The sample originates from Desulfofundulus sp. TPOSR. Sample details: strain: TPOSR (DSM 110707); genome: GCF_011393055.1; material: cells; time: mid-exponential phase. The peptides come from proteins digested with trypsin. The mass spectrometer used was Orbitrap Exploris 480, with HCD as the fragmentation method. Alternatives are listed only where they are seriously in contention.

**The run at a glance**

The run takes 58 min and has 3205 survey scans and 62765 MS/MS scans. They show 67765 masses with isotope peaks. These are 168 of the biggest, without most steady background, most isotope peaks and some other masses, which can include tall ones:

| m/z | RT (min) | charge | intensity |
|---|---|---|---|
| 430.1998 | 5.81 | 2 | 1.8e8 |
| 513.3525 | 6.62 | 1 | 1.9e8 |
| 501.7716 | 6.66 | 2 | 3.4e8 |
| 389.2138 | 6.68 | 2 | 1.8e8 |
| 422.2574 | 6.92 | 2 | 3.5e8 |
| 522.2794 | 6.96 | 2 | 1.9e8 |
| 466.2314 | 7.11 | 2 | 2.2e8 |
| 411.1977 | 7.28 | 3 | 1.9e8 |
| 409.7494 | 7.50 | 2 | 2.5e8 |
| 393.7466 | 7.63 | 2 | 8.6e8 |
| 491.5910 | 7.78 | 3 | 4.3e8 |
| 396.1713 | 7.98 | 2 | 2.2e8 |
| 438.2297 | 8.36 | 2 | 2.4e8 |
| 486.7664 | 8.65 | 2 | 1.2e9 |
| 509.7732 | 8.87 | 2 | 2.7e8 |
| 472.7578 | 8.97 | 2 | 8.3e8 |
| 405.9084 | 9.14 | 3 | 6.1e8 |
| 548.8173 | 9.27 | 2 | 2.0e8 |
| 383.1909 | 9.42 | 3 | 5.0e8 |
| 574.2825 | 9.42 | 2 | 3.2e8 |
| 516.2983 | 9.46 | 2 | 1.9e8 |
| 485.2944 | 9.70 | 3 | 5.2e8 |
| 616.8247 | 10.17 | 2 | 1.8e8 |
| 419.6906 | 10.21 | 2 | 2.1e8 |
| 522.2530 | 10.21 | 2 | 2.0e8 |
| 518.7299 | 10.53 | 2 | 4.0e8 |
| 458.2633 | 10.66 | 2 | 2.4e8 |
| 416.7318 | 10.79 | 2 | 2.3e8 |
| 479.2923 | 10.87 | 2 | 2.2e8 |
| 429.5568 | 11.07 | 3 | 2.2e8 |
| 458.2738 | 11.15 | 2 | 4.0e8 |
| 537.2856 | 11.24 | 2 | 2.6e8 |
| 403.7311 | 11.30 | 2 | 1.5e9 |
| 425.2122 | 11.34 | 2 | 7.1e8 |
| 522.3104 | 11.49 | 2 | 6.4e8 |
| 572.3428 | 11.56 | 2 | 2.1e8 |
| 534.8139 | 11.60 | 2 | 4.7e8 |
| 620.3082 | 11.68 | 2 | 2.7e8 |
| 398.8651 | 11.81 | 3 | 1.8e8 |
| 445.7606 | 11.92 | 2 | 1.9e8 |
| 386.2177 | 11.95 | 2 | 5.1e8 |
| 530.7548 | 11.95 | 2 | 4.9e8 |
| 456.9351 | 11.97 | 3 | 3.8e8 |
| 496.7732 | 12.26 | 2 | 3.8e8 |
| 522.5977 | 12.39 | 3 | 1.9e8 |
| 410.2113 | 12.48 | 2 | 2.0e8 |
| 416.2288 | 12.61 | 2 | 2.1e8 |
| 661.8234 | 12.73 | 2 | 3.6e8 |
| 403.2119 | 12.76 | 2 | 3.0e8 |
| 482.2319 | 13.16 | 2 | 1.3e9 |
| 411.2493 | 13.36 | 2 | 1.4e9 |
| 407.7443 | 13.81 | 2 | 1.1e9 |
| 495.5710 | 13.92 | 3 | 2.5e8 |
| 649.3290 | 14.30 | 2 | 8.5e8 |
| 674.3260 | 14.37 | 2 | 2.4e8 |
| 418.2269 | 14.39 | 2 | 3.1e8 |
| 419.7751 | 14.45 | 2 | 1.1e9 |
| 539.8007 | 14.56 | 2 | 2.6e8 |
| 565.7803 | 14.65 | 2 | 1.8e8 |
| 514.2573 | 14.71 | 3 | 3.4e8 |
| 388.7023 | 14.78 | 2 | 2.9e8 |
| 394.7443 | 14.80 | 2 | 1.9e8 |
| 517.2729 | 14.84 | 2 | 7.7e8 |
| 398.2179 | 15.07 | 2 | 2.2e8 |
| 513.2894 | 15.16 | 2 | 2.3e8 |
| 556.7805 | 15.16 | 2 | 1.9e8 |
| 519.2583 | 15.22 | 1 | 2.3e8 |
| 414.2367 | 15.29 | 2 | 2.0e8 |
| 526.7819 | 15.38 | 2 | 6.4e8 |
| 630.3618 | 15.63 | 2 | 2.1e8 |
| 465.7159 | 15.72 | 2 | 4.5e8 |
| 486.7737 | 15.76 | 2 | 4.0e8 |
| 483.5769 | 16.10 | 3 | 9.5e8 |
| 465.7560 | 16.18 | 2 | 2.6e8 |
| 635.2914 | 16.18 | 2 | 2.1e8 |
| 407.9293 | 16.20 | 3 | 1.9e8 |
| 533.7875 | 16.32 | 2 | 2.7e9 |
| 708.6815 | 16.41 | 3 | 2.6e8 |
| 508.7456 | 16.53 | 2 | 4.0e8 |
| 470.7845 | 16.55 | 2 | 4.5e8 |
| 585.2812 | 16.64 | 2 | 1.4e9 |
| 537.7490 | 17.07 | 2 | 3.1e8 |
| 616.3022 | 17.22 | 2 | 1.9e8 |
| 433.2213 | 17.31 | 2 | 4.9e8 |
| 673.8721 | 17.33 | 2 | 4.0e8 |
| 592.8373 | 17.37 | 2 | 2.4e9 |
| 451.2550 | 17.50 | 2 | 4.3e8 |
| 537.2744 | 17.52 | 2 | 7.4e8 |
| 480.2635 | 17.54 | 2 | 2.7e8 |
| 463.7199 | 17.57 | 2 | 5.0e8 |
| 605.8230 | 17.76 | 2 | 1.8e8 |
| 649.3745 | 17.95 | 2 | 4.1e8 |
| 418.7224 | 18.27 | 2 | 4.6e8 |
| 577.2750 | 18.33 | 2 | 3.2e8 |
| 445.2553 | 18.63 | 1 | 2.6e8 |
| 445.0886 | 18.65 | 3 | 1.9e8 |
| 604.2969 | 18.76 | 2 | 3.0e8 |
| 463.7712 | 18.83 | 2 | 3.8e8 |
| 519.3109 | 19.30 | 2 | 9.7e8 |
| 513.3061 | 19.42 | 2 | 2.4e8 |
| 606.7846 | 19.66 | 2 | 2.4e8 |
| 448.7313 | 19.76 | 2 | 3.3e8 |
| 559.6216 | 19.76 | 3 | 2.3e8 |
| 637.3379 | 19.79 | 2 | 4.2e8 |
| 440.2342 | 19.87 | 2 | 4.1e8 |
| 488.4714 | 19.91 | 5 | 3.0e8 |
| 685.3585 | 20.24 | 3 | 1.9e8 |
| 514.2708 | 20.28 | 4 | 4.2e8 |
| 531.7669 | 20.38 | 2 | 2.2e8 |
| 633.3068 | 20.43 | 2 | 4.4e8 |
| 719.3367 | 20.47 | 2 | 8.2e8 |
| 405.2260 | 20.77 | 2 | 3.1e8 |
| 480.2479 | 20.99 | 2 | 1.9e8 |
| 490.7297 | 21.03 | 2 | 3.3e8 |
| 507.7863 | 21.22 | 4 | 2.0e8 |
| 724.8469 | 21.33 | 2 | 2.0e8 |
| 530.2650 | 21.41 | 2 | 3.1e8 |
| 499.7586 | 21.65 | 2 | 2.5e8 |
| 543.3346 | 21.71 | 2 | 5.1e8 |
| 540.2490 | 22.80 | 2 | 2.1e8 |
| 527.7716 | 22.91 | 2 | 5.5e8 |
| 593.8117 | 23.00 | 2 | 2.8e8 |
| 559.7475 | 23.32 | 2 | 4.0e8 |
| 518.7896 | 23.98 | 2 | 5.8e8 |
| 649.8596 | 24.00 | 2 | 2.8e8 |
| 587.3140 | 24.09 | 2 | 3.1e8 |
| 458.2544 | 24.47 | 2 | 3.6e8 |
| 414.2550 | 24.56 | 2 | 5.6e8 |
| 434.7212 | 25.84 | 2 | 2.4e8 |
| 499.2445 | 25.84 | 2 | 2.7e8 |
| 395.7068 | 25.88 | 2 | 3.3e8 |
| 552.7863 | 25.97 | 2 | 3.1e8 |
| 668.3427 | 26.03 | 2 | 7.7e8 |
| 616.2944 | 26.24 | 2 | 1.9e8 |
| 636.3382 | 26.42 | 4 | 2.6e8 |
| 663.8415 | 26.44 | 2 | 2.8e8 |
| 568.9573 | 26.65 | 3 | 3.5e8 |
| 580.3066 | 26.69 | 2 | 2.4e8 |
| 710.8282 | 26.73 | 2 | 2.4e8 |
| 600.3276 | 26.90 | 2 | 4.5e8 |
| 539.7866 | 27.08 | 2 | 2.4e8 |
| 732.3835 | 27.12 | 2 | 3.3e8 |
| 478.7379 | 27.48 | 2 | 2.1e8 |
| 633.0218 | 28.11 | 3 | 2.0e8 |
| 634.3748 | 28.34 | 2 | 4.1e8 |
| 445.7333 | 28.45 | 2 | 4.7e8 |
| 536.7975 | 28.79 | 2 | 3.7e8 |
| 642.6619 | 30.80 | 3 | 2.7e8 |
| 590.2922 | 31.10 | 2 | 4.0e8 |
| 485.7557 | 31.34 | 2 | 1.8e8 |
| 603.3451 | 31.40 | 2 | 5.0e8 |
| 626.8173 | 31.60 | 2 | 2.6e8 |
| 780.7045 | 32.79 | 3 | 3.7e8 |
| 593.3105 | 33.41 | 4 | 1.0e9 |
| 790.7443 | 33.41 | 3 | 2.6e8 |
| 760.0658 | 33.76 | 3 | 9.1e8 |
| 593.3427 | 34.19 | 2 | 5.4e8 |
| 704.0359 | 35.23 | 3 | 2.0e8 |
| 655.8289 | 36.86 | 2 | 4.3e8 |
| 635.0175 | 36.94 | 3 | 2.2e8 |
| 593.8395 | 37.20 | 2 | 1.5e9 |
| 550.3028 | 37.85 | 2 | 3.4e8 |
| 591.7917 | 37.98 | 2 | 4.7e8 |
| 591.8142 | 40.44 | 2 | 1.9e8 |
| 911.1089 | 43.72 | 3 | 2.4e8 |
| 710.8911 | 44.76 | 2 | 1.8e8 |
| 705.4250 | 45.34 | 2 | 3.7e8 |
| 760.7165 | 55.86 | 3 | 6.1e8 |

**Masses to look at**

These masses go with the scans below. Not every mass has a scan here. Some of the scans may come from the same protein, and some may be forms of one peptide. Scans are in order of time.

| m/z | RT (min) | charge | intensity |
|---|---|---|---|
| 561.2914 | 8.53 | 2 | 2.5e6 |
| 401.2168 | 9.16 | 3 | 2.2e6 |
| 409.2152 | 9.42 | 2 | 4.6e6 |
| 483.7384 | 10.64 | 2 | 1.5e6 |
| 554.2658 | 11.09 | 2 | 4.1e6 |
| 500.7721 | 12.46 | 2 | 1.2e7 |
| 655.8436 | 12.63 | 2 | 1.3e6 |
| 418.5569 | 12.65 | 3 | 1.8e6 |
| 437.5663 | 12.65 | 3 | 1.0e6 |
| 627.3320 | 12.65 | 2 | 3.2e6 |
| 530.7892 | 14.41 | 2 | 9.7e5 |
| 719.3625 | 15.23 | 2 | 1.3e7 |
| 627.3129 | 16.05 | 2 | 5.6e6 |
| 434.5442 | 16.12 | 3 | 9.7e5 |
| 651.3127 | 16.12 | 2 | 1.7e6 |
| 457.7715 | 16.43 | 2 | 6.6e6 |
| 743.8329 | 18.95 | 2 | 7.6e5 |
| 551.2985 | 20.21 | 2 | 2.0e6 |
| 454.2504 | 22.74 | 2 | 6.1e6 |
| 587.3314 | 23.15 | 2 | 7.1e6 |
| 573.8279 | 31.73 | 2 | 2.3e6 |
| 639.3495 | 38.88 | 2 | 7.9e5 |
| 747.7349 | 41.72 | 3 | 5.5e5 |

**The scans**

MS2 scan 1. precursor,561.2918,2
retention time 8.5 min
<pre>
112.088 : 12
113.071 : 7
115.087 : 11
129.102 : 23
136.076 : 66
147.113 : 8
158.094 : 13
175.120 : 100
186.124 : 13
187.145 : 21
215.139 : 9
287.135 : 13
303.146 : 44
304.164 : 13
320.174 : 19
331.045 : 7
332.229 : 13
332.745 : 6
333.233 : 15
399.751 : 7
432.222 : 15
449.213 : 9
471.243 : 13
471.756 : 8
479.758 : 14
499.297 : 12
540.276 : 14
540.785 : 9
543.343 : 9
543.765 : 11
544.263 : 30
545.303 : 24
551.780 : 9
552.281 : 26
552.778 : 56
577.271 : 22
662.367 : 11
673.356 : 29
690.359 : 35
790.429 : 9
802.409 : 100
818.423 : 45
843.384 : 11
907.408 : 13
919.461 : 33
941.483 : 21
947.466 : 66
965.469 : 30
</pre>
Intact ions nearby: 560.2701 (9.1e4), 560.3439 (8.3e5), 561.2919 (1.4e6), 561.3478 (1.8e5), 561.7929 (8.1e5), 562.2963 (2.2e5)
Marked peaks: y1 175.120; y2 304.164; y3 432.222; y4 545.303; y5 673.356; y6 802.409; y7++ 479.758; b2 320.174; b3 449.213; b4 577.271; b5 690.359; b6 818.423; b7 947.466; y1-NH3 158.094; y2-NH3 287.135; y7-NH3 941.483; y7-NH3++ 471.243; b2-NH3 303.146; a5 662.367; a6 790.429; a7 919.461; precursor-H2O++ 552.281; precursor-NH3++ 552.778; immonium R-NH3 112.088; immonium Y 136.076
First choice: YREQLQER
Chance of being right: 99%
From: DNA integrity scanning protein DisA (disA, A0A1M6MKQ6, Desulfofundulus thermosubterraneus)

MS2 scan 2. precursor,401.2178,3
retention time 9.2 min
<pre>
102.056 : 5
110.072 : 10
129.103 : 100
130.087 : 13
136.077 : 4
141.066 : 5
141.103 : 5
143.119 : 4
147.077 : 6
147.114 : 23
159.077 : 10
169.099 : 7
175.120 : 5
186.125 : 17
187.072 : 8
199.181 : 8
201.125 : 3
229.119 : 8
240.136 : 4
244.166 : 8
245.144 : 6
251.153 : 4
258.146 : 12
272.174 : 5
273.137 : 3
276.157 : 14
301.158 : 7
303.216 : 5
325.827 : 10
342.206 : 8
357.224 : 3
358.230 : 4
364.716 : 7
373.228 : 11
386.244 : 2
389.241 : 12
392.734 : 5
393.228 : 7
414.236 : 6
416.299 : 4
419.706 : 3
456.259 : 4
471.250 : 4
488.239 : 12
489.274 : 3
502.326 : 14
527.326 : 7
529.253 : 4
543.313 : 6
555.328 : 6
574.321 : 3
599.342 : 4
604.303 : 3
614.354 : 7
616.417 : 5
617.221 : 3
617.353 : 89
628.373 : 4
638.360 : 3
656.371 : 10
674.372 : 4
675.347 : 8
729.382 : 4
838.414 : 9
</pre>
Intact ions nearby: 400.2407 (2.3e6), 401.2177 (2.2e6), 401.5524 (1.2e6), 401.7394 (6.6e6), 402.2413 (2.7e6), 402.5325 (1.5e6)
Marked peaks: y1 175.120; y2 303.216; y4 489.274; y4++ 245.144; y5 604.303; y6 675.347; y7 838.414; y7++ 419.706; y8++ 488.239; y8+++ 325.827; a2 199.181; immonium E 102.056; immonium H 110.072; immonium Y 136.077
First choice: LLHYADGEKR
Chance of being right: 90%
From: Large ribosomal subunit protein uL2 (rplB, A0A1M6G831, Desulfofundulus thermosubterraneus)

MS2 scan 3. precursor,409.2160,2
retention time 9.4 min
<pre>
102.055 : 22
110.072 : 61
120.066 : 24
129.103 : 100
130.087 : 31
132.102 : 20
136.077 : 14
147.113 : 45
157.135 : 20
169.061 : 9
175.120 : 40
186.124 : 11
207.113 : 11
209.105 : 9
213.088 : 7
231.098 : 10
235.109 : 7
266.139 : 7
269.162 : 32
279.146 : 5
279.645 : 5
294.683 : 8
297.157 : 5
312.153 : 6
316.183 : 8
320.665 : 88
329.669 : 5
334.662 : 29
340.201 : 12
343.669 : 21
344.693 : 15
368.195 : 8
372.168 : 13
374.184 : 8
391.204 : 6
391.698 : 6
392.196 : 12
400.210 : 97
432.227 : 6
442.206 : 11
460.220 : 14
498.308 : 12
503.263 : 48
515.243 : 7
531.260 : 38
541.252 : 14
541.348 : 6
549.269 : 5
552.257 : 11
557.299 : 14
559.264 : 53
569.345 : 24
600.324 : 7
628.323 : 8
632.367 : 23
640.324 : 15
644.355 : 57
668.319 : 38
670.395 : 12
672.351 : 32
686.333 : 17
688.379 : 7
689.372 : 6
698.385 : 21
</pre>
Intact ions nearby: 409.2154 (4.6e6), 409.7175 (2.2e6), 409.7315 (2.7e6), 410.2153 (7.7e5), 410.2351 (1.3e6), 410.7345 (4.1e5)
Marked peaks: y1 132.102; y2 269.162; y3 340.201; y4 503.263; y5++ 316.183; y6 688.379; y6++ 344.693; b5 549.269; b6 686.333; b6++ 343.669; b2-H2O 169.061; b3-H2O 297.157; b4-H2O 460.220; b5-H2O 531.260; b6-H2O 668.319; b6-H2O++ 334.662; a1 102.055; precursor-H2O++ 400.210; int(YAH) 372.168; immonium H 110.072; immonium Y 136.077
First choice: EGKYAHI
Chance of being right: 99%
From: Large ribosomal subunit protein uL2 (rplB, A0A1M6G831, Desulfofundulus thermosubterraneus)

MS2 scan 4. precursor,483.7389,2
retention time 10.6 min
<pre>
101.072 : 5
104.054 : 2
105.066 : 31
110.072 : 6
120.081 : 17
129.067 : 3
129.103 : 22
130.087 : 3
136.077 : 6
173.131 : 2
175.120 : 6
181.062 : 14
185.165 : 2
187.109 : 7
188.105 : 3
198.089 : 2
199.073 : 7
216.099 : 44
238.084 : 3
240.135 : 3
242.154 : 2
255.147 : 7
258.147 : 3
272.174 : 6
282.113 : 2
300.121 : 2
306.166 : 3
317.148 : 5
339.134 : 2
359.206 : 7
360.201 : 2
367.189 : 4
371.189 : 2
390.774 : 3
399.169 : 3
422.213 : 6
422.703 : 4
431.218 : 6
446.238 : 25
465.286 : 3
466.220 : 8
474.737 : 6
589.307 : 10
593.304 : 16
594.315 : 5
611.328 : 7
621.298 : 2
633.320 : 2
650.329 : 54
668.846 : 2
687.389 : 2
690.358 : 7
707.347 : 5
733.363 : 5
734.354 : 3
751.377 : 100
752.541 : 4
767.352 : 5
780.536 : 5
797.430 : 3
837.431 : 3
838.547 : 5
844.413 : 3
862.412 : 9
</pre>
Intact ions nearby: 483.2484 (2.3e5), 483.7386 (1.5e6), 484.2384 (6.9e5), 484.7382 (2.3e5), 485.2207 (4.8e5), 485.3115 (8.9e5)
Marked peaks: y1 175.120; y2 272.174; y3 359.206; y4 446.238; y5 593.304; y6 650.329; y7 751.377; b2 216.099; b3 317.148; y2-NH3 255.147; y7-H2O 733.363; y7-NH3 734.354; y7-H2O++ 367.189; y8-NH3 862.412; y8-H2O++ 431.218; b2-H2O 198.089; b2-NH3 199.073; b3-NH3 300.121; a2 188.105; precursor-H2O++ 474.737; immonium Q 101.072; immonium F 120.081
First choice: SQTGFSSPR
Chance of being right: 99%
From: GTPase, G3E family (SAMN02745219_02117, A0A1M6HVM2, Desulfofundulus thermosubterraneus)

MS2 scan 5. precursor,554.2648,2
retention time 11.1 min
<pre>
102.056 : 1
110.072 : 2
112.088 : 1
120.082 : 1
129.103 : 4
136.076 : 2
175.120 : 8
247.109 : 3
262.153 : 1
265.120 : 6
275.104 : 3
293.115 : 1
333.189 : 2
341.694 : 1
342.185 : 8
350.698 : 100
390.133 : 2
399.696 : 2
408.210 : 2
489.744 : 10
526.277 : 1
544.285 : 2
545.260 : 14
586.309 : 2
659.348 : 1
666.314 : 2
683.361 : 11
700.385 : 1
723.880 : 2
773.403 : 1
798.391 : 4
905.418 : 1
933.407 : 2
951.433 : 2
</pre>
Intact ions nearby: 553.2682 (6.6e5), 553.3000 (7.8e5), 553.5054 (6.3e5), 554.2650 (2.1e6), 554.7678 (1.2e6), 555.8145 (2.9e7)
Marked peaks: y1 175.120; y3 333.189; y6 700.385; y6++ 350.698; y7++ 408.210; y8++ 489.744; b2 293.115; b8 933.407; y5-NH3 586.309; y6-NH3 683.361; y6-H2O++ 341.694; y6-NH3++ 342.185; y7-NH3 798.391; y7-NH3++ 399.696; b2-H2O 275.104; b3-H2O 390.133; a1 102.056; a2 265.120; a8 905.418; precursor-H2O++ 545.260; int(PNRSA) 526.277; immonium R-NH3 112.088; immonium Y 136.076
First choice: EYDPNRSAR
Chance of being right: 99%
From: Large ribosomal subunit protein uL2 (rplB, A0A1M6G831, Desulfofundulus thermosubterraneus)

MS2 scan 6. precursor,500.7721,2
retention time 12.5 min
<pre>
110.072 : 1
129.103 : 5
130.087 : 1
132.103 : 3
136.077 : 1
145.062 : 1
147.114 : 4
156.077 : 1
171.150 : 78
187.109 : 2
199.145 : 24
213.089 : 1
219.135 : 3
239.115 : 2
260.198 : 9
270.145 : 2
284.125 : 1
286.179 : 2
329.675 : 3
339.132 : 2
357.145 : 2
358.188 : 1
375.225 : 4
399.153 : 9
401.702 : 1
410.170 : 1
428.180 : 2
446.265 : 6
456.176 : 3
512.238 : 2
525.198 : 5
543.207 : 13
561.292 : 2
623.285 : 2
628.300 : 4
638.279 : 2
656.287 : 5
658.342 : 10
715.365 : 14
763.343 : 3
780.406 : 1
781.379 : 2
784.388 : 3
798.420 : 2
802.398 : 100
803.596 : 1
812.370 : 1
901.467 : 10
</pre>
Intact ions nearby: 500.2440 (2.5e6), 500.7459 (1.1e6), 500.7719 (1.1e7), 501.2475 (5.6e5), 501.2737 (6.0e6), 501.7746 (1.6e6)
Marked peaks: y1 147.114; y2 260.198; y3 375.225; y4 446.265; y5 561.292; y6 658.342; y6++ 329.675; y7 715.365; y7++ 358.188; y8 802.398; y8++ 401.702; y9 901.467; b2 199.145; b3 286.179; y1-H2O 129.103; y1-NH3 130.087; y8-H2O 784.388; a2 171.150; int(SG) 145.062; int(VS) 187.109; int(PD) 213.089; int(PDA) 284.125; int(SGPD) 357.145; int(PDAD) 399.153; int(PDADI) 512.238
First choice: VVSGPDADIK
Chance of being right: 99%
From: Large ribosomal subunit protein uL2 (rplB, A0A1M6G831, Desulfofundulus thermosubterraneus)

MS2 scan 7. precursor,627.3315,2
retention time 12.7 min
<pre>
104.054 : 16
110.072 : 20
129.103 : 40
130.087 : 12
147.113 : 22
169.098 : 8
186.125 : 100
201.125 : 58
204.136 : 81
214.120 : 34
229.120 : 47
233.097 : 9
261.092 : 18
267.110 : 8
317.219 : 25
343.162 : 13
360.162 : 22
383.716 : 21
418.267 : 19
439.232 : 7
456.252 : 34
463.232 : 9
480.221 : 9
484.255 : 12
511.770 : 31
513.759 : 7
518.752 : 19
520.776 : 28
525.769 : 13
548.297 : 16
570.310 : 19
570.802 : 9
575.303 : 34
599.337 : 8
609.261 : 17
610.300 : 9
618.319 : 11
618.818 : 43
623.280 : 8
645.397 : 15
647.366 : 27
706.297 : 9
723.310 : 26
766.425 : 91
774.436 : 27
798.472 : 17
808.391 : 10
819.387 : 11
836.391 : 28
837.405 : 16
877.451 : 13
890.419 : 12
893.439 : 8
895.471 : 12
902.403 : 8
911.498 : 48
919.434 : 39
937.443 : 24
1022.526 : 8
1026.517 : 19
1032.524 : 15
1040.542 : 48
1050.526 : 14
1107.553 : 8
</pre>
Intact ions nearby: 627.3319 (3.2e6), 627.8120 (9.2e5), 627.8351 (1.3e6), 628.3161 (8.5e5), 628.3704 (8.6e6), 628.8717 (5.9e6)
Marked peaks: y1 147.113; y2 204.136; y3 317.219; y4 418.267; y6 645.397; y7 774.436; y8 911.498; y8++ 456.252; y9 1040.542; y9++ 520.776; y10++ 570.310; b2 214.120; b3 343.162; b4 480.221; b5 609.261; b6 723.310; b7 836.391; b8 937.443; b9 1050.526; b9++ 525.769; b10 1107.553; y1-H2O 129.103; y1-NH3 130.087; y9-H2O 1022.526; y9-H2O++ 511.770; b8-H2O 919.434; b9-H2O 1032.524; a2 186.125; precursor-H2O++ 618.319; precursor-NH3++ 618.818; int(VE-CO) 201.125; int(VE) 229.120; int(EH) 267.110; immonium H 110.072
First choice: NVEHENITIGK
Chance of being right: 99%
From: Large ribosomal subunit protein uL2 (rplB, A0A1M6G831, Desulfofundulus thermosubterraneus)

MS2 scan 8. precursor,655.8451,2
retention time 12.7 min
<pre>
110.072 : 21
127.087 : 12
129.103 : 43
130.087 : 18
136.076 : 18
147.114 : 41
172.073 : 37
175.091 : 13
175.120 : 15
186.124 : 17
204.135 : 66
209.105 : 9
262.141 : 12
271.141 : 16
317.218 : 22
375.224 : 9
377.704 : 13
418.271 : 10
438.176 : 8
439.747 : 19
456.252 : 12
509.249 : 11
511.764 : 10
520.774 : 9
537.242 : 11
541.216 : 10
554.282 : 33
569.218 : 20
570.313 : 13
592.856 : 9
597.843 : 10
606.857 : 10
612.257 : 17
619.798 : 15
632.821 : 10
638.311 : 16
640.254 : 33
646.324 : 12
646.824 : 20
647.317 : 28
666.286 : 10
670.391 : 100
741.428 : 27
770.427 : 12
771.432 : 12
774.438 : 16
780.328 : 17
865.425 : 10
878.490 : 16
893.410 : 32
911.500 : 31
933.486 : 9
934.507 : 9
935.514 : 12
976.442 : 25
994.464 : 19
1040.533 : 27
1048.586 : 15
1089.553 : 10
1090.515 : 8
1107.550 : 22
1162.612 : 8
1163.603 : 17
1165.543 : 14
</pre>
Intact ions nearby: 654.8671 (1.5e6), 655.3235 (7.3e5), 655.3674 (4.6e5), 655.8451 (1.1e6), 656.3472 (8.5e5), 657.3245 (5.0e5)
Compared with scan 7, the neutral mass is about 57.03 Da heavier. The two peak together, so the shorter may have broken off the longer in the ion source. Shared peaks include that scan's y3, y4, y7, y8, y8++, y9, y9++ and y10++. Moved by the same mass: that scan's b2 to 271.141 (b3 here), b4 to 537.242 (b5 here), b5 to 666.286 (b6 here), b6 to 780.328 (b7 here), b7 to 893.410 (b8 here).
Marked peaks: y1 147.114; y2 204.135; y3 317.218; y4 418.271; y7 774.438; y8 911.500; y8++ 456.252; y9 1040.533; y9++ 520.774; y10++ 570.313; b2 172.073; b3 271.141; b5 537.242; b6 666.286; b7 780.328; b8 893.410; b9 994.464; b10 1107.550; b10++ 554.282; y1-H2O 129.103; y1-NH3 130.087; y2-H2O 186.124; y9-H2O++ 511.764; b9-H2O 976.442; b10-NH3 1090.515; a5 509.249; a8 865.425; immonium H 110.072
First choice: GNVEHENITIGK
Chance of being right: 99%
From: Large ribosomal subunit protein uL2 (rplB, A0A1M6G831, Desulfofundulus thermosubterraneus)

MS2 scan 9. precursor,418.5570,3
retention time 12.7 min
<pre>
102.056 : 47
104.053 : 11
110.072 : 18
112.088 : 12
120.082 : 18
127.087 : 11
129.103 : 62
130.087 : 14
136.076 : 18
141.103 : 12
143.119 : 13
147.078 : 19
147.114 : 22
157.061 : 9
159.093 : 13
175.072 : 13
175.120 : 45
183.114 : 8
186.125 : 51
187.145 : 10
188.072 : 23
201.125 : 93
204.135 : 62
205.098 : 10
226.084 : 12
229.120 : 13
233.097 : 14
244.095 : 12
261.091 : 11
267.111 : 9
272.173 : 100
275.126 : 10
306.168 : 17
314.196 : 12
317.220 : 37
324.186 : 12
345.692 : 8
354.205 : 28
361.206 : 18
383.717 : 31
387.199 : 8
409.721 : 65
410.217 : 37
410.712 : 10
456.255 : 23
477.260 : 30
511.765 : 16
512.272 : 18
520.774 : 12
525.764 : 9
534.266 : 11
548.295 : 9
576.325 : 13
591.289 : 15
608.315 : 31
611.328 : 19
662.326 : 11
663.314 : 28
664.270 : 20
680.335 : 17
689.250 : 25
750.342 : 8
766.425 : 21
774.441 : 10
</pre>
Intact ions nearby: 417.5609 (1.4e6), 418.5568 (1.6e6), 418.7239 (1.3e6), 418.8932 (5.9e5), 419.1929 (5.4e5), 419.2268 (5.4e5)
Same neutral mass as scan 7, in a different charge state and at about the same time. The peaks in common include that scan's b9++, y1, y2, y3, y7, y8++ and y9++.
Marked peaks: y1 147.114; y2 204.135; y3 317.220; y7 774.441; y8++ 456.255; y9++ 520.774; b9++ 525.764; y1-H2O 129.103; y1-NH3 130.087; y4-NH3++ 201.125; y6-H2O++ 314.196; y9-H2O++ 511.765; a2 186.125; immonium E 102.056; immonium H 110.072
First choice: NVEHENITIGK
Chance of being right: 99%
From: Large ribosomal subunit protein uL2 (rplB, A0A1M6G831, Desulfofundulus thermosubterraneus)

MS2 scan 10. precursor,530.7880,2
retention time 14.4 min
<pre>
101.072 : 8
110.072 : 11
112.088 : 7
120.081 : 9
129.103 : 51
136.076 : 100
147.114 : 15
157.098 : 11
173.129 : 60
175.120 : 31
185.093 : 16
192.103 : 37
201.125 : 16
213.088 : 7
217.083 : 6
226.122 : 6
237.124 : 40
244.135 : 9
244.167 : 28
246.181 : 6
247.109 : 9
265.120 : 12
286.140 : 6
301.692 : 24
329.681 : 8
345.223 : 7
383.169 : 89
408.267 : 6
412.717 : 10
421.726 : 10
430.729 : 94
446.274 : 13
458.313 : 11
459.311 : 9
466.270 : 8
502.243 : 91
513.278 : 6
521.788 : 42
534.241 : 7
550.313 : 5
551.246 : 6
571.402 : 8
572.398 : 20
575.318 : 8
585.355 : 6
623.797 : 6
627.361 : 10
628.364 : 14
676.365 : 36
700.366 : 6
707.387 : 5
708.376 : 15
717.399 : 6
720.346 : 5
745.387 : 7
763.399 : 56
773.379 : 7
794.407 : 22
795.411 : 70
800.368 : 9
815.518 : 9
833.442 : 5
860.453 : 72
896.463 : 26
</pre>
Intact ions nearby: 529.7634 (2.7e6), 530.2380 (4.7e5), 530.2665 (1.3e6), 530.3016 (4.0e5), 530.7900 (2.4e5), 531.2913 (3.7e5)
Marked peaks: y1 175.120; y3 345.223; y4 446.274; y5 575.318; y6 676.365; y7 763.399; y8 860.453; y8++ 430.729; b2 201.125; b8 773.379; y6-H2O++ 329.681; y7-H2O 745.387; y8-H2O++ 421.726; a2 173.129; precursor-H2O++ 521.788; int(PST) 286.140; immonium R-NH3 112.088
First choice: SIPSTETGIR
Chance of being right: 99%
From: DNA integrity scanning protein DisA (disA, A0A1M6MKQ6, Desulfofundulus thermosubterraneus)

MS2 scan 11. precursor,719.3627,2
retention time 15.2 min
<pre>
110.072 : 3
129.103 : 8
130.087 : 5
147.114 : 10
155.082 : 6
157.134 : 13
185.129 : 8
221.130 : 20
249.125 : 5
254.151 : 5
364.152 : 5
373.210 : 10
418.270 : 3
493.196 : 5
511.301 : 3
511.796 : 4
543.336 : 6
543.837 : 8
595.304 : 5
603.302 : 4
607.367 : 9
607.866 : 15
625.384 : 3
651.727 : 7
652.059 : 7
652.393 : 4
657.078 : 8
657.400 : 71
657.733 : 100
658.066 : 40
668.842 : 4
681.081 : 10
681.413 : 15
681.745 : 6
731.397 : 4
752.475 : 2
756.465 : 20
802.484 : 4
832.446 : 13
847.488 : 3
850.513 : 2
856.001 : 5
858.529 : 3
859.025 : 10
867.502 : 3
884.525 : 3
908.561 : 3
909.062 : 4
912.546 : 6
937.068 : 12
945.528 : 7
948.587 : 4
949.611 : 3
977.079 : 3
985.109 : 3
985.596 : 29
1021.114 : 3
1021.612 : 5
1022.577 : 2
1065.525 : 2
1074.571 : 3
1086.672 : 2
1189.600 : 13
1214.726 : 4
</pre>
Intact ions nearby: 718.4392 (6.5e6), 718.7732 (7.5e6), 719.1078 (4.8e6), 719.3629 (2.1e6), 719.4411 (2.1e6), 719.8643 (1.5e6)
Marked peaks: y1 147.114; y3 373.210; y5 603.302; y6 731.397; y7 832.446; y8 945.528; y9 1074.571; y10 1189.600; y10++ 595.304; y11++ 668.842; b2 249.125; b3 364.152; b4 493.196; b9 1065.525; y1-H2O 129.103; y1-NH3 130.087; a2 221.130
First choice: TFDEITKTEPEK
Chance of being right: 99%
From: Large ribosomal subunit protein uL2 (rplB, A0A1M6G831, Desulfofundulus thermosubterraneus)

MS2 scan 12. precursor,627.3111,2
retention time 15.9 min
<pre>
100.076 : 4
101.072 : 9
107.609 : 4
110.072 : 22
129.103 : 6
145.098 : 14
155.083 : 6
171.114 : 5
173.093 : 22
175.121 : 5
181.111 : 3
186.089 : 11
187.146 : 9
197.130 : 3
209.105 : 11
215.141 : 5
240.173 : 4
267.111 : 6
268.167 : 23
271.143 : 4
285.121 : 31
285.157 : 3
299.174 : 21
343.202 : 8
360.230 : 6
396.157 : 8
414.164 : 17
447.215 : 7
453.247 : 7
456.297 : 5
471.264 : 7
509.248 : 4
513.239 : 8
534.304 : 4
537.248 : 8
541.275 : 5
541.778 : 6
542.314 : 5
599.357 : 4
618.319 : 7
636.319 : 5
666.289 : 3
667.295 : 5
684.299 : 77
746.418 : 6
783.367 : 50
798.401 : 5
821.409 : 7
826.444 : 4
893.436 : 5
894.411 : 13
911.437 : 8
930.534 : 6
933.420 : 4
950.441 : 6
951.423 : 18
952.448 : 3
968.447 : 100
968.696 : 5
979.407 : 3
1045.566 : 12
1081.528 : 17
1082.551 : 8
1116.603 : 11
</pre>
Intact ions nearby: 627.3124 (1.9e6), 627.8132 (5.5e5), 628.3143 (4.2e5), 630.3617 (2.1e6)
Marked peaks: y2 285.121; y3 414.164; y4 513.239; y6 684.299; y7 783.367; y8 911.437; y9 968.447; y10 1081.528; y10++ 541.275; b2 173.093; b4 343.202; b5 471.264; y2-H2O 267.111; y3-H2O 396.157; y6-H2O 666.289; y8-NH3 894.411; y8-H2O++ 447.215; y9-H2O 950.441; y9-NH3 951.423; b2-H2O 155.083; b3-H2O 268.167; b5-H2O 453.247; a2 145.098; precursor-H2O++ 618.319; int(IG) 171.114; int(GQ) 186.089; int(TI-CO) 187.146; int(TI-H2O) 197.130; int(TI) 215.141; int(VGN) 271.143; int(GQV) 285.157; int(IGQ) 299.174; immonium Q 101.072; immonium H 110.072; y10++ isotope 541.778
First choice: ATIGQVGNVEHE
Chance of being right: 99%
From: Large ribosomal subunit protein uL2 (rplB, A0A1M6G831, Desulfofundulus thermosubterraneus)

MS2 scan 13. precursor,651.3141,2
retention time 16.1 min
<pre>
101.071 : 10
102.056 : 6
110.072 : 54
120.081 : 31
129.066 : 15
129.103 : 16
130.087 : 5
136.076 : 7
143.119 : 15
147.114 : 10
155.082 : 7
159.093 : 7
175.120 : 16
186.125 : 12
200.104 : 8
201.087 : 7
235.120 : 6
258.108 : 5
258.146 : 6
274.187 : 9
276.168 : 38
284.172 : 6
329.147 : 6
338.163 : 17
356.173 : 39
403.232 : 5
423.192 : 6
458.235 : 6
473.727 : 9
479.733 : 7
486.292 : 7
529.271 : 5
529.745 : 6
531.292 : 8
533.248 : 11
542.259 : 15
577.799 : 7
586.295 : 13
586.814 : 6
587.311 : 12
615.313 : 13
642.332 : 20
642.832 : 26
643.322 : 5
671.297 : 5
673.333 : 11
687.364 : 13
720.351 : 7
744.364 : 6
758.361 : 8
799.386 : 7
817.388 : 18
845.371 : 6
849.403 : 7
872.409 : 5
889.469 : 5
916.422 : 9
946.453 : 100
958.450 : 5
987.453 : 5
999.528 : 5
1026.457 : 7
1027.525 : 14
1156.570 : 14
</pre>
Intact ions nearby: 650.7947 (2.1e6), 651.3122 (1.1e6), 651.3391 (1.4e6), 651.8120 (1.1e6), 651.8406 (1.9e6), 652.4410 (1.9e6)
Marked peaks: y1 175.120; y2 276.168; y6 720.351; y7 849.403; y8 946.453; y8++ 473.727; y9++ 542.259; b3 356.173; b9 1026.457; y9-H2O++ 533.248; b3-H2O 338.163; int(HP) 235.120; immonium E 102.056; immonium H 110.072; immonium F 120.081
First choice: AFHPELTDDTR
Chance of being right: 99%
From: Pyridoxal 5'-phosphate synthase subunit PdxT (pdxT, A0A1M6LFU8, Desulfofundulus thermosubterraneus)

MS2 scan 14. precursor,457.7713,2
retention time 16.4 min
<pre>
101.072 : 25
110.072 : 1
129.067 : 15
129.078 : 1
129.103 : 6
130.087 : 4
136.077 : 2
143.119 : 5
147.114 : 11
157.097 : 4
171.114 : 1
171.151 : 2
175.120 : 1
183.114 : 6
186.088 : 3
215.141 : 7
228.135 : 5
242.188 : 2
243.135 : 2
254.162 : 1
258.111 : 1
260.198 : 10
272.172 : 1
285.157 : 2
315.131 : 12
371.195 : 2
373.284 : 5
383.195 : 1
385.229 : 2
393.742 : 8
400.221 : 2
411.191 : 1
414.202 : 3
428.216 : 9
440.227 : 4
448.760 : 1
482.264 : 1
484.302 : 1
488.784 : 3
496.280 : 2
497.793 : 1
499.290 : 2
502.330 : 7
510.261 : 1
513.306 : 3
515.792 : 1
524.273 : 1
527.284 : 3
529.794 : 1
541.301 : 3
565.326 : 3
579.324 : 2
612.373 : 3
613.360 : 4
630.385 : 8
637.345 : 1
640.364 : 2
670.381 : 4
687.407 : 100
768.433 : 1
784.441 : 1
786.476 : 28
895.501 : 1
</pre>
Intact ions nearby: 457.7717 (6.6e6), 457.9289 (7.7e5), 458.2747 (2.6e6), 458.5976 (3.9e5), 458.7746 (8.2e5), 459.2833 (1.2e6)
Marked peaks: y1 147.114; y2 260.198; y3 373.284; y4 502.330; y5 630.385; y6 687.407; y7 786.476; y7++ 393.742; b2 129.067; b3 228.135; b4 285.157; b8 768.433; y1-H2O 129.103; y1-NH3 130.087; y2-H2O 242.188; y5-H2O 612.373; y5-NH3 613.360; y6-NH3 670.381; y7-NH3++ 385.229; a2 101.072; int(AV-CO) 143.119; int(VG) 157.097; int(AV) 171.114; int(GQ) 186.088; int(EI-CO) 215.141; int(EI) 243.135; int(QE) 258.111; int(GQE) 315.131; int(QEI) 371.195; int(VGQE) 414.202; int(GQEI) 428.216
First choice: GAVGQEILK
Chance of being right: 99%
From: Aspartate-semialdehyde dehydrogenase (asd, A0A1M6B6U7, Desulfofundulus thermosubterraneus)

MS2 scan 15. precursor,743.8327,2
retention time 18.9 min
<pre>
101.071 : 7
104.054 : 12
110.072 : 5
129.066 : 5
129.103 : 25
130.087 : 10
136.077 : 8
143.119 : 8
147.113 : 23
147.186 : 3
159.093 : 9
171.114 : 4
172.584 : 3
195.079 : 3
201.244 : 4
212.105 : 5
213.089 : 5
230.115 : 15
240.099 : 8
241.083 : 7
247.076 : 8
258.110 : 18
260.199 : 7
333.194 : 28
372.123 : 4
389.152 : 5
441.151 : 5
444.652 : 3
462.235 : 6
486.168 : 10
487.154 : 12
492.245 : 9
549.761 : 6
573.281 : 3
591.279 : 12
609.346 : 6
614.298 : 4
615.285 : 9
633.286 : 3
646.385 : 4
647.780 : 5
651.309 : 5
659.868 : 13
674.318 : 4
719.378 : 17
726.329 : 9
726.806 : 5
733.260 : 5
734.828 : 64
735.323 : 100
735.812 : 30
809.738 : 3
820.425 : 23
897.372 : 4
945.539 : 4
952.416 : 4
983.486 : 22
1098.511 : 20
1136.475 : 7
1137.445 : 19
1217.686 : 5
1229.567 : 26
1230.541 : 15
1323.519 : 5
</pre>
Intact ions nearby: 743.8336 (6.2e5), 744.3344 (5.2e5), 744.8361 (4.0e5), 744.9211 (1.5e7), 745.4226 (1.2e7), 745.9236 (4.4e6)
Marked peaks: y1 147.113; y2 333.194; y3 462.235; y4 591.279; y5 719.378; y6 820.425; y7 983.486; y7++ 492.245; y8 1098.511; y8++ 549.761; y9 1229.567; y9++ 615.285; b2 258.110; b3 389.152; y1-H2O 129.103; y1-NH3 130.087; b2-H2O 240.099; b2-NH3 241.083; b3-NH3 372.123; b4-H2O 486.168; b4-NH3 487.154; b9-H2O 1136.475; b9-NH3 1137.445; b10-NH3 1323.519; a1 101.071; a2 230.115; precursor-H2O++ 734.828; precursor-NH3++ 735.323; int(MD) 247.076; immonium M 104.054; immonium Y 136.077; immonium W 159.093
First choice: QEMDYTKEEWK
Chance of being right: 99%
From: Aspartate-semialdehyde dehydrogenase (asd, A0A1M6B6U7, Desulfofundulus thermosubterraneus)

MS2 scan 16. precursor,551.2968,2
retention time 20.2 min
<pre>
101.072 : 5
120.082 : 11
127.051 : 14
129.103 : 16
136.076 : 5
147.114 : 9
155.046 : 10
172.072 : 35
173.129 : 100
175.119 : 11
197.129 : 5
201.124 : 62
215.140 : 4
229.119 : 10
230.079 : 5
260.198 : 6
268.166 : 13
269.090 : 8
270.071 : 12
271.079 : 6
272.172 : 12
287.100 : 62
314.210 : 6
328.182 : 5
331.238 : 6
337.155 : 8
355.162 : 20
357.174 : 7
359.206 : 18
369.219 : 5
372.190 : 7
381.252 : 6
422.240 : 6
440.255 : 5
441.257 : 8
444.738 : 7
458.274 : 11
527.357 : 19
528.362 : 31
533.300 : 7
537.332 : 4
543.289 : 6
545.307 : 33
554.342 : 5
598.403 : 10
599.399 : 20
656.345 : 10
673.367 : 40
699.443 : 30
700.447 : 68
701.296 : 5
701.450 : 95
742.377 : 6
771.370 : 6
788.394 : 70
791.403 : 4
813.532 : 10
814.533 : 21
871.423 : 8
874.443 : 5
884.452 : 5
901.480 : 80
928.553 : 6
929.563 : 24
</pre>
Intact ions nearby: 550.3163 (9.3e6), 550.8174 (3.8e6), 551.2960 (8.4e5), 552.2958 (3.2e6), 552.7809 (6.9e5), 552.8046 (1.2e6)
Marked peaks: y1 175.119; y2 272.172; y3 359.206; y4 458.274; y5 545.307; y6 673.367; y7 788.394; y8 901.480; b2 201.124; b3 314.210; y6-NH3 656.345; y6-H2O++ 328.182; y7-NH3 771.370; y8-NH3 884.452; a2 173.129; int(LD) 229.119; immonium Q 101.072
First choice: SILDQSVSPR
Chance of being right: 90%
From: DNA integrity scanning protein DisA (disA, A0A1M6MKQ6, Desulfofundulus thermosubterraneus)

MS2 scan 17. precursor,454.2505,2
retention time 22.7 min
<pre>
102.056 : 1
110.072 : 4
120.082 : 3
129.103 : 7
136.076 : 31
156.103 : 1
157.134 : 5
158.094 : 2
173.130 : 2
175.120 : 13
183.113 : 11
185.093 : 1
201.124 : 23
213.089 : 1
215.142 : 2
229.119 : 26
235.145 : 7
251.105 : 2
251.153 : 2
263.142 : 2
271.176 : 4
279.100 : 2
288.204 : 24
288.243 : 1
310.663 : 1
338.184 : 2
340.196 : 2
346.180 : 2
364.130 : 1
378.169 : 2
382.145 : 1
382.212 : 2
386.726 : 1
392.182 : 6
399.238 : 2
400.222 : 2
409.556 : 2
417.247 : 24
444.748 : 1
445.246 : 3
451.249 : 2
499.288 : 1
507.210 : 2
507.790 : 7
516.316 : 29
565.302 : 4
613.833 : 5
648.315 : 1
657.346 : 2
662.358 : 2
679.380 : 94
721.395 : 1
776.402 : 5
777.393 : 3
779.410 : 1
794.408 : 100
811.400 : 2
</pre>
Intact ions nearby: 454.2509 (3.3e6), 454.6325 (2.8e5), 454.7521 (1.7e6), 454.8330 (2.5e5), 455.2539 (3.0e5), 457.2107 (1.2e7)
Marked peaks: y1 175.120; y2 288.204; y3 417.247; y4 516.316; y5 679.380; y5++ 340.196; y6 794.408; b2 229.119; b3 392.182; y1-NH3 158.094; y2-NH3 271.176; y3-H2O 399.238; y3-NH3 400.222; y4-NH3 499.288; y5-NH3 662.358; y6-H2O 776.402; a2 201.124; precursor-H2O++ 445.246; int(YV-CO) 235.145; int(DY-CO) 251.105; int(YV) 263.142; int(DY) 279.100; int(DYV) 378.169; int(DYVE) 507.210; immonium E 102.056; immonium Y 136.076
First choice: IDYVEIR
Chance of being right: 50%
Other possibilities: LDYVELR (prob. 50%)
These differ only by I and L, which have the same mass.
From: Pantothenate synthetase (panC, A0A1M6DZG7, Desulfofundulus thermosubterraneus)

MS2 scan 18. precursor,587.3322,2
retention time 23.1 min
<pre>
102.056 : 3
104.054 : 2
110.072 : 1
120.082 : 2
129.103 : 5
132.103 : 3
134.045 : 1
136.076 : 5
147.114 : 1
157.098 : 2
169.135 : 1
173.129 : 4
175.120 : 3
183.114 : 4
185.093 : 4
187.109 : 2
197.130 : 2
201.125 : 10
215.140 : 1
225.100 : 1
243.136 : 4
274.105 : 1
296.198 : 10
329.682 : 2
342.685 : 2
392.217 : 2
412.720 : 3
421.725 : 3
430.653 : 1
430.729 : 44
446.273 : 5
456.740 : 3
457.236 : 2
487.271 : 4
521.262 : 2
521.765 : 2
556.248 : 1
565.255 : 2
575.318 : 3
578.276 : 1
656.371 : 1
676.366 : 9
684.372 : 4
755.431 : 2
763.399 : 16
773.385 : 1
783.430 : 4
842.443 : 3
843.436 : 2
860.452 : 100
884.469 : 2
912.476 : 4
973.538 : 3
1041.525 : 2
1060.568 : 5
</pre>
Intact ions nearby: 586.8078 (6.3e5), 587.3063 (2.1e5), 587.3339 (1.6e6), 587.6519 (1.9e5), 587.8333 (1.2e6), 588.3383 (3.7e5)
Compared with scan 10, this peptide measures about 113.09 Da heavier. The peaks in common include scan 10's y1, y4, y5, y6, y7, y8 and y8++.
Marked peaks: y1 175.120; y4 446.273; y5 575.318; y6 676.366; y7 763.399; y8 860.452; y8++ 430.729; y9 973.538; y9++ 487.271; y10 1060.568; b2 201.125; y6-H2O++ 329.682; y8-H2O 842.443; y8-H2O++ 421.725; b2-H2O 183.114; b3-H2O 296.198; a2 173.129; int(PS-CO) 157.098; int(PS) 185.093; immonium E 102.056
First choice: LSIPSTETGIR
Chance of being right: 99%
From: DNA integrity scanning protein DisA (disA, A0A1M6MKQ6, Desulfofundulus thermosubterraneus)

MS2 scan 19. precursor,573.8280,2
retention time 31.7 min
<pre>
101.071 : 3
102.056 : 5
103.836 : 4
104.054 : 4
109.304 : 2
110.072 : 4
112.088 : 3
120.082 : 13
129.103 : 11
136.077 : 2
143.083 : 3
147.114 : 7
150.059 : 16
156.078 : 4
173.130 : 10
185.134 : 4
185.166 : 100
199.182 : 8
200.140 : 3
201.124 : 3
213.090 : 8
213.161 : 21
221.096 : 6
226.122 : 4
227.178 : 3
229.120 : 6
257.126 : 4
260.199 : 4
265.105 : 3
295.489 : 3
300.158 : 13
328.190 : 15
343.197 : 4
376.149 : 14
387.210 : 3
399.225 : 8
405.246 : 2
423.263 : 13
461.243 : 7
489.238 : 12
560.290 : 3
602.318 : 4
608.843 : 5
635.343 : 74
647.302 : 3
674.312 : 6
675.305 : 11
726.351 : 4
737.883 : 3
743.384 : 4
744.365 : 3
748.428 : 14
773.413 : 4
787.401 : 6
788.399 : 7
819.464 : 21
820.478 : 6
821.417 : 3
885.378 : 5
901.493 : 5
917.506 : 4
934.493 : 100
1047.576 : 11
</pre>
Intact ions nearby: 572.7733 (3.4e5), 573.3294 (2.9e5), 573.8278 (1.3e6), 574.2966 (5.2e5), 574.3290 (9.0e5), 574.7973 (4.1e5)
Marked peaks: y1 147.114; y2 260.199; y3 423.263; y5 635.343; y6 748.428; y7 819.464; y8 934.493; y9 1047.576; b2 213.161; b3 328.190; b4 399.225; y1-H2O 129.103; a2 185.166; int(ID-CO) 201.124; int(PD) 213.090; int(ID) 229.120; int(IDA) 300.158; int(PDY) 376.149; int(LPDY) 489.238; immonium Y 136.077
First choice: VIDALPDYLK
Chance of being right: 99%
From: TatD DNase family protein (SAMN02745219_02732, A0A1M6JY04, Desulfofundulus thermosubterraneus)

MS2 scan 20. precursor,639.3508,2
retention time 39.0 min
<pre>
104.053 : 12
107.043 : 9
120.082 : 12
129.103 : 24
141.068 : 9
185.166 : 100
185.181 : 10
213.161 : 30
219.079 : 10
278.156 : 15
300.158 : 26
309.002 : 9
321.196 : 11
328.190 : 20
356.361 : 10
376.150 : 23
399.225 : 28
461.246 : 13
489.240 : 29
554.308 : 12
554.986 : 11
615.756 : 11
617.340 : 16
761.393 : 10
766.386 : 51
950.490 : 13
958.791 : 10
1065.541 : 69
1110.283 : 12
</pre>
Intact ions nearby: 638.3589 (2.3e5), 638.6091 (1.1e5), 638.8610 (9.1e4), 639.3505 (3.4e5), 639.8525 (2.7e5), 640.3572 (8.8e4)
Against scan 19, this peptide measures about 131.05 Da heavier. Recurring here: that scan's b2, b3 and b4. Shifted by that mass: scan 19's y1 to 278.156 (y2 here), y3 to 554.308 (y4 here), y5 to 766.386 (y6 here), y8 to 1065.541 (y9 here).
Marked peaks: y2 278.156; y4 554.308; y6 766.386; y9 1065.541; b2 213.161; b3 328.190; b4 399.225; a2 185.166; int(IDA) 300.158; int(PDY) 376.150; int(LPDY) 489.240; immonium M 104.053
First choice: VIDALPDYLKM
Chance of being right: 99%
From: TatD DNase family protein (SAMN02745219_02732, A0A1M6JY04, Desulfofundulus thermosubterraneus)

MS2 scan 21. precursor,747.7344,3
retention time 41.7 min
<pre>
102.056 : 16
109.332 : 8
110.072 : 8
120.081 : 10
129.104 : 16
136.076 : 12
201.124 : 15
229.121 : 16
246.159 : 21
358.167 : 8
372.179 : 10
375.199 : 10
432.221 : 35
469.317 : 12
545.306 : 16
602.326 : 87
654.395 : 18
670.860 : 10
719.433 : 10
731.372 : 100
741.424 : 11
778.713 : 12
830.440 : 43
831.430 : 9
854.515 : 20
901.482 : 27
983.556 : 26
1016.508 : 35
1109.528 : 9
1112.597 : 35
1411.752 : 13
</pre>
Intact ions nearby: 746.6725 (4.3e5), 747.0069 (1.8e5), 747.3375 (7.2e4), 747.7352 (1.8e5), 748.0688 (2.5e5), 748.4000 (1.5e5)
Marked peaks: y2 246.159; y3 375.199; y4 432.221; y5 545.306; y6 602.326; y7 731.372; y8 830.440; y9 901.482; y10 1016.508; b4 469.317; b6 654.395; b7 741.424; b8 854.515; b9 983.556; b10 1112.597; b12++ 670.860; b13 1411.752; int(SI) 201.124; int(LD) 229.121; int(IEE) 372.179; immonium E 102.056
First choice: KNILNASIEELDAVEGIGEAR
Chance of being right: 99%
From: DNA integrity scanning protein DisA (disA, A0A1M6MKQ6, Desulfofundulus thermosubterraneus)

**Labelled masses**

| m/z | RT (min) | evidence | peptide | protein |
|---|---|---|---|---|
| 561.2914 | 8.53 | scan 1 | YREQLQER | disA |
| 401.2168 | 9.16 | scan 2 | LLHYADGEKR | rplB |
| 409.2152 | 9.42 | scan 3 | EGKYAHI | rplB |
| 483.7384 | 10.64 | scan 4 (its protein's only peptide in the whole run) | SQTGFSSPR | GTPase, G3E family (A0A1M6HVM2) (rests on one peptide) |
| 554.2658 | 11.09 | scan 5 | EYDPNRSAR | rplB |
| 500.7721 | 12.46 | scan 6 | VVSGPDADIK | rplB |
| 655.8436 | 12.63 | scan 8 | GNVEHENITIGK | rplB |
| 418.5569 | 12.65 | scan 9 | NVEHENITIGK | rplB |
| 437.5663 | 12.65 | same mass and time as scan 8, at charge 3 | GNVEHENITIGK | rplB |
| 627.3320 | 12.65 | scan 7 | NVEHENITIGK | rplB |
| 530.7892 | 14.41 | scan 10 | SIPSTETGIR | disA |
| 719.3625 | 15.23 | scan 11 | TFDEITKTEPEK | rplB |
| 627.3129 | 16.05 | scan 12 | ATIGQVGNVEHE | rplB |
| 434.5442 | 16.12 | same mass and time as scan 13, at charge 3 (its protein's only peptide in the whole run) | AFHPELTDDTR | pdxT (rests on one peptide) |
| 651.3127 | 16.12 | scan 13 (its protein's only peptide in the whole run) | AFHPELTDDTR | pdxT (rests on one peptide) |
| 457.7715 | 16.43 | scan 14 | GAVGQEILK | asd |
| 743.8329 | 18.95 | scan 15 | QEMDYTKEEWK | asd |
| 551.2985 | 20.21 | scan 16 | SILDQSVSPR | disA |
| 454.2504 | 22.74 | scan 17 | IDYVEIR (I or L uncertain) | panC |
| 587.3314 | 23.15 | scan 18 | LSIPSTETGIR | disA |
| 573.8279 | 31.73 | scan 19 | VIDALPDYLK | TatD DNase family protein (A0A1M6JY04) |
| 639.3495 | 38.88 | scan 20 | VIDALPDYLKM | TatD DNase family protein (A0A1M6JY04) |
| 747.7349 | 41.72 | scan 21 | KNILNASIEELDAVEGIGEAR | disA |

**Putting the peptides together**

- Scans 1, 10, 16, 18 and 21: 5 peptides of DNA integrity scanning protein DisA (disA, A0A1M6MKQ6, Desulfofundulus thermosubterraneus). These scans cover residues 91-101, 275-284, 311-331 and 342-349 of its 351 residues.
- Scans 2, 3, 5, 6, 7, 8, 9, 11 and 12: 8 peptides of Large ribosomal subunit protein uL2 (rplB, A0A1M6G831, Desulfofundulus thermosubterraneus). These scans cover residues 20-31, 82-90, 93-102, 116-125, 168-174 and 190-207 of its 274 residues.
- Scans 14 and 15: 2 peptides of Aspartate-semialdehyde dehydrogenase (asd, A0A1M6B6U7, Desulfofundulus thermosubterraneus). These scans cover residues 11-19 and 200-210 of its 338 residues.
- Scans 19 and 20: 2 peptides of TatD DNase family protein (SAMN02745219_02732, A0A1M6JY04, Desulfofundulus thermosubterraneus). These scans cover residues 85-95 of its 253 residues.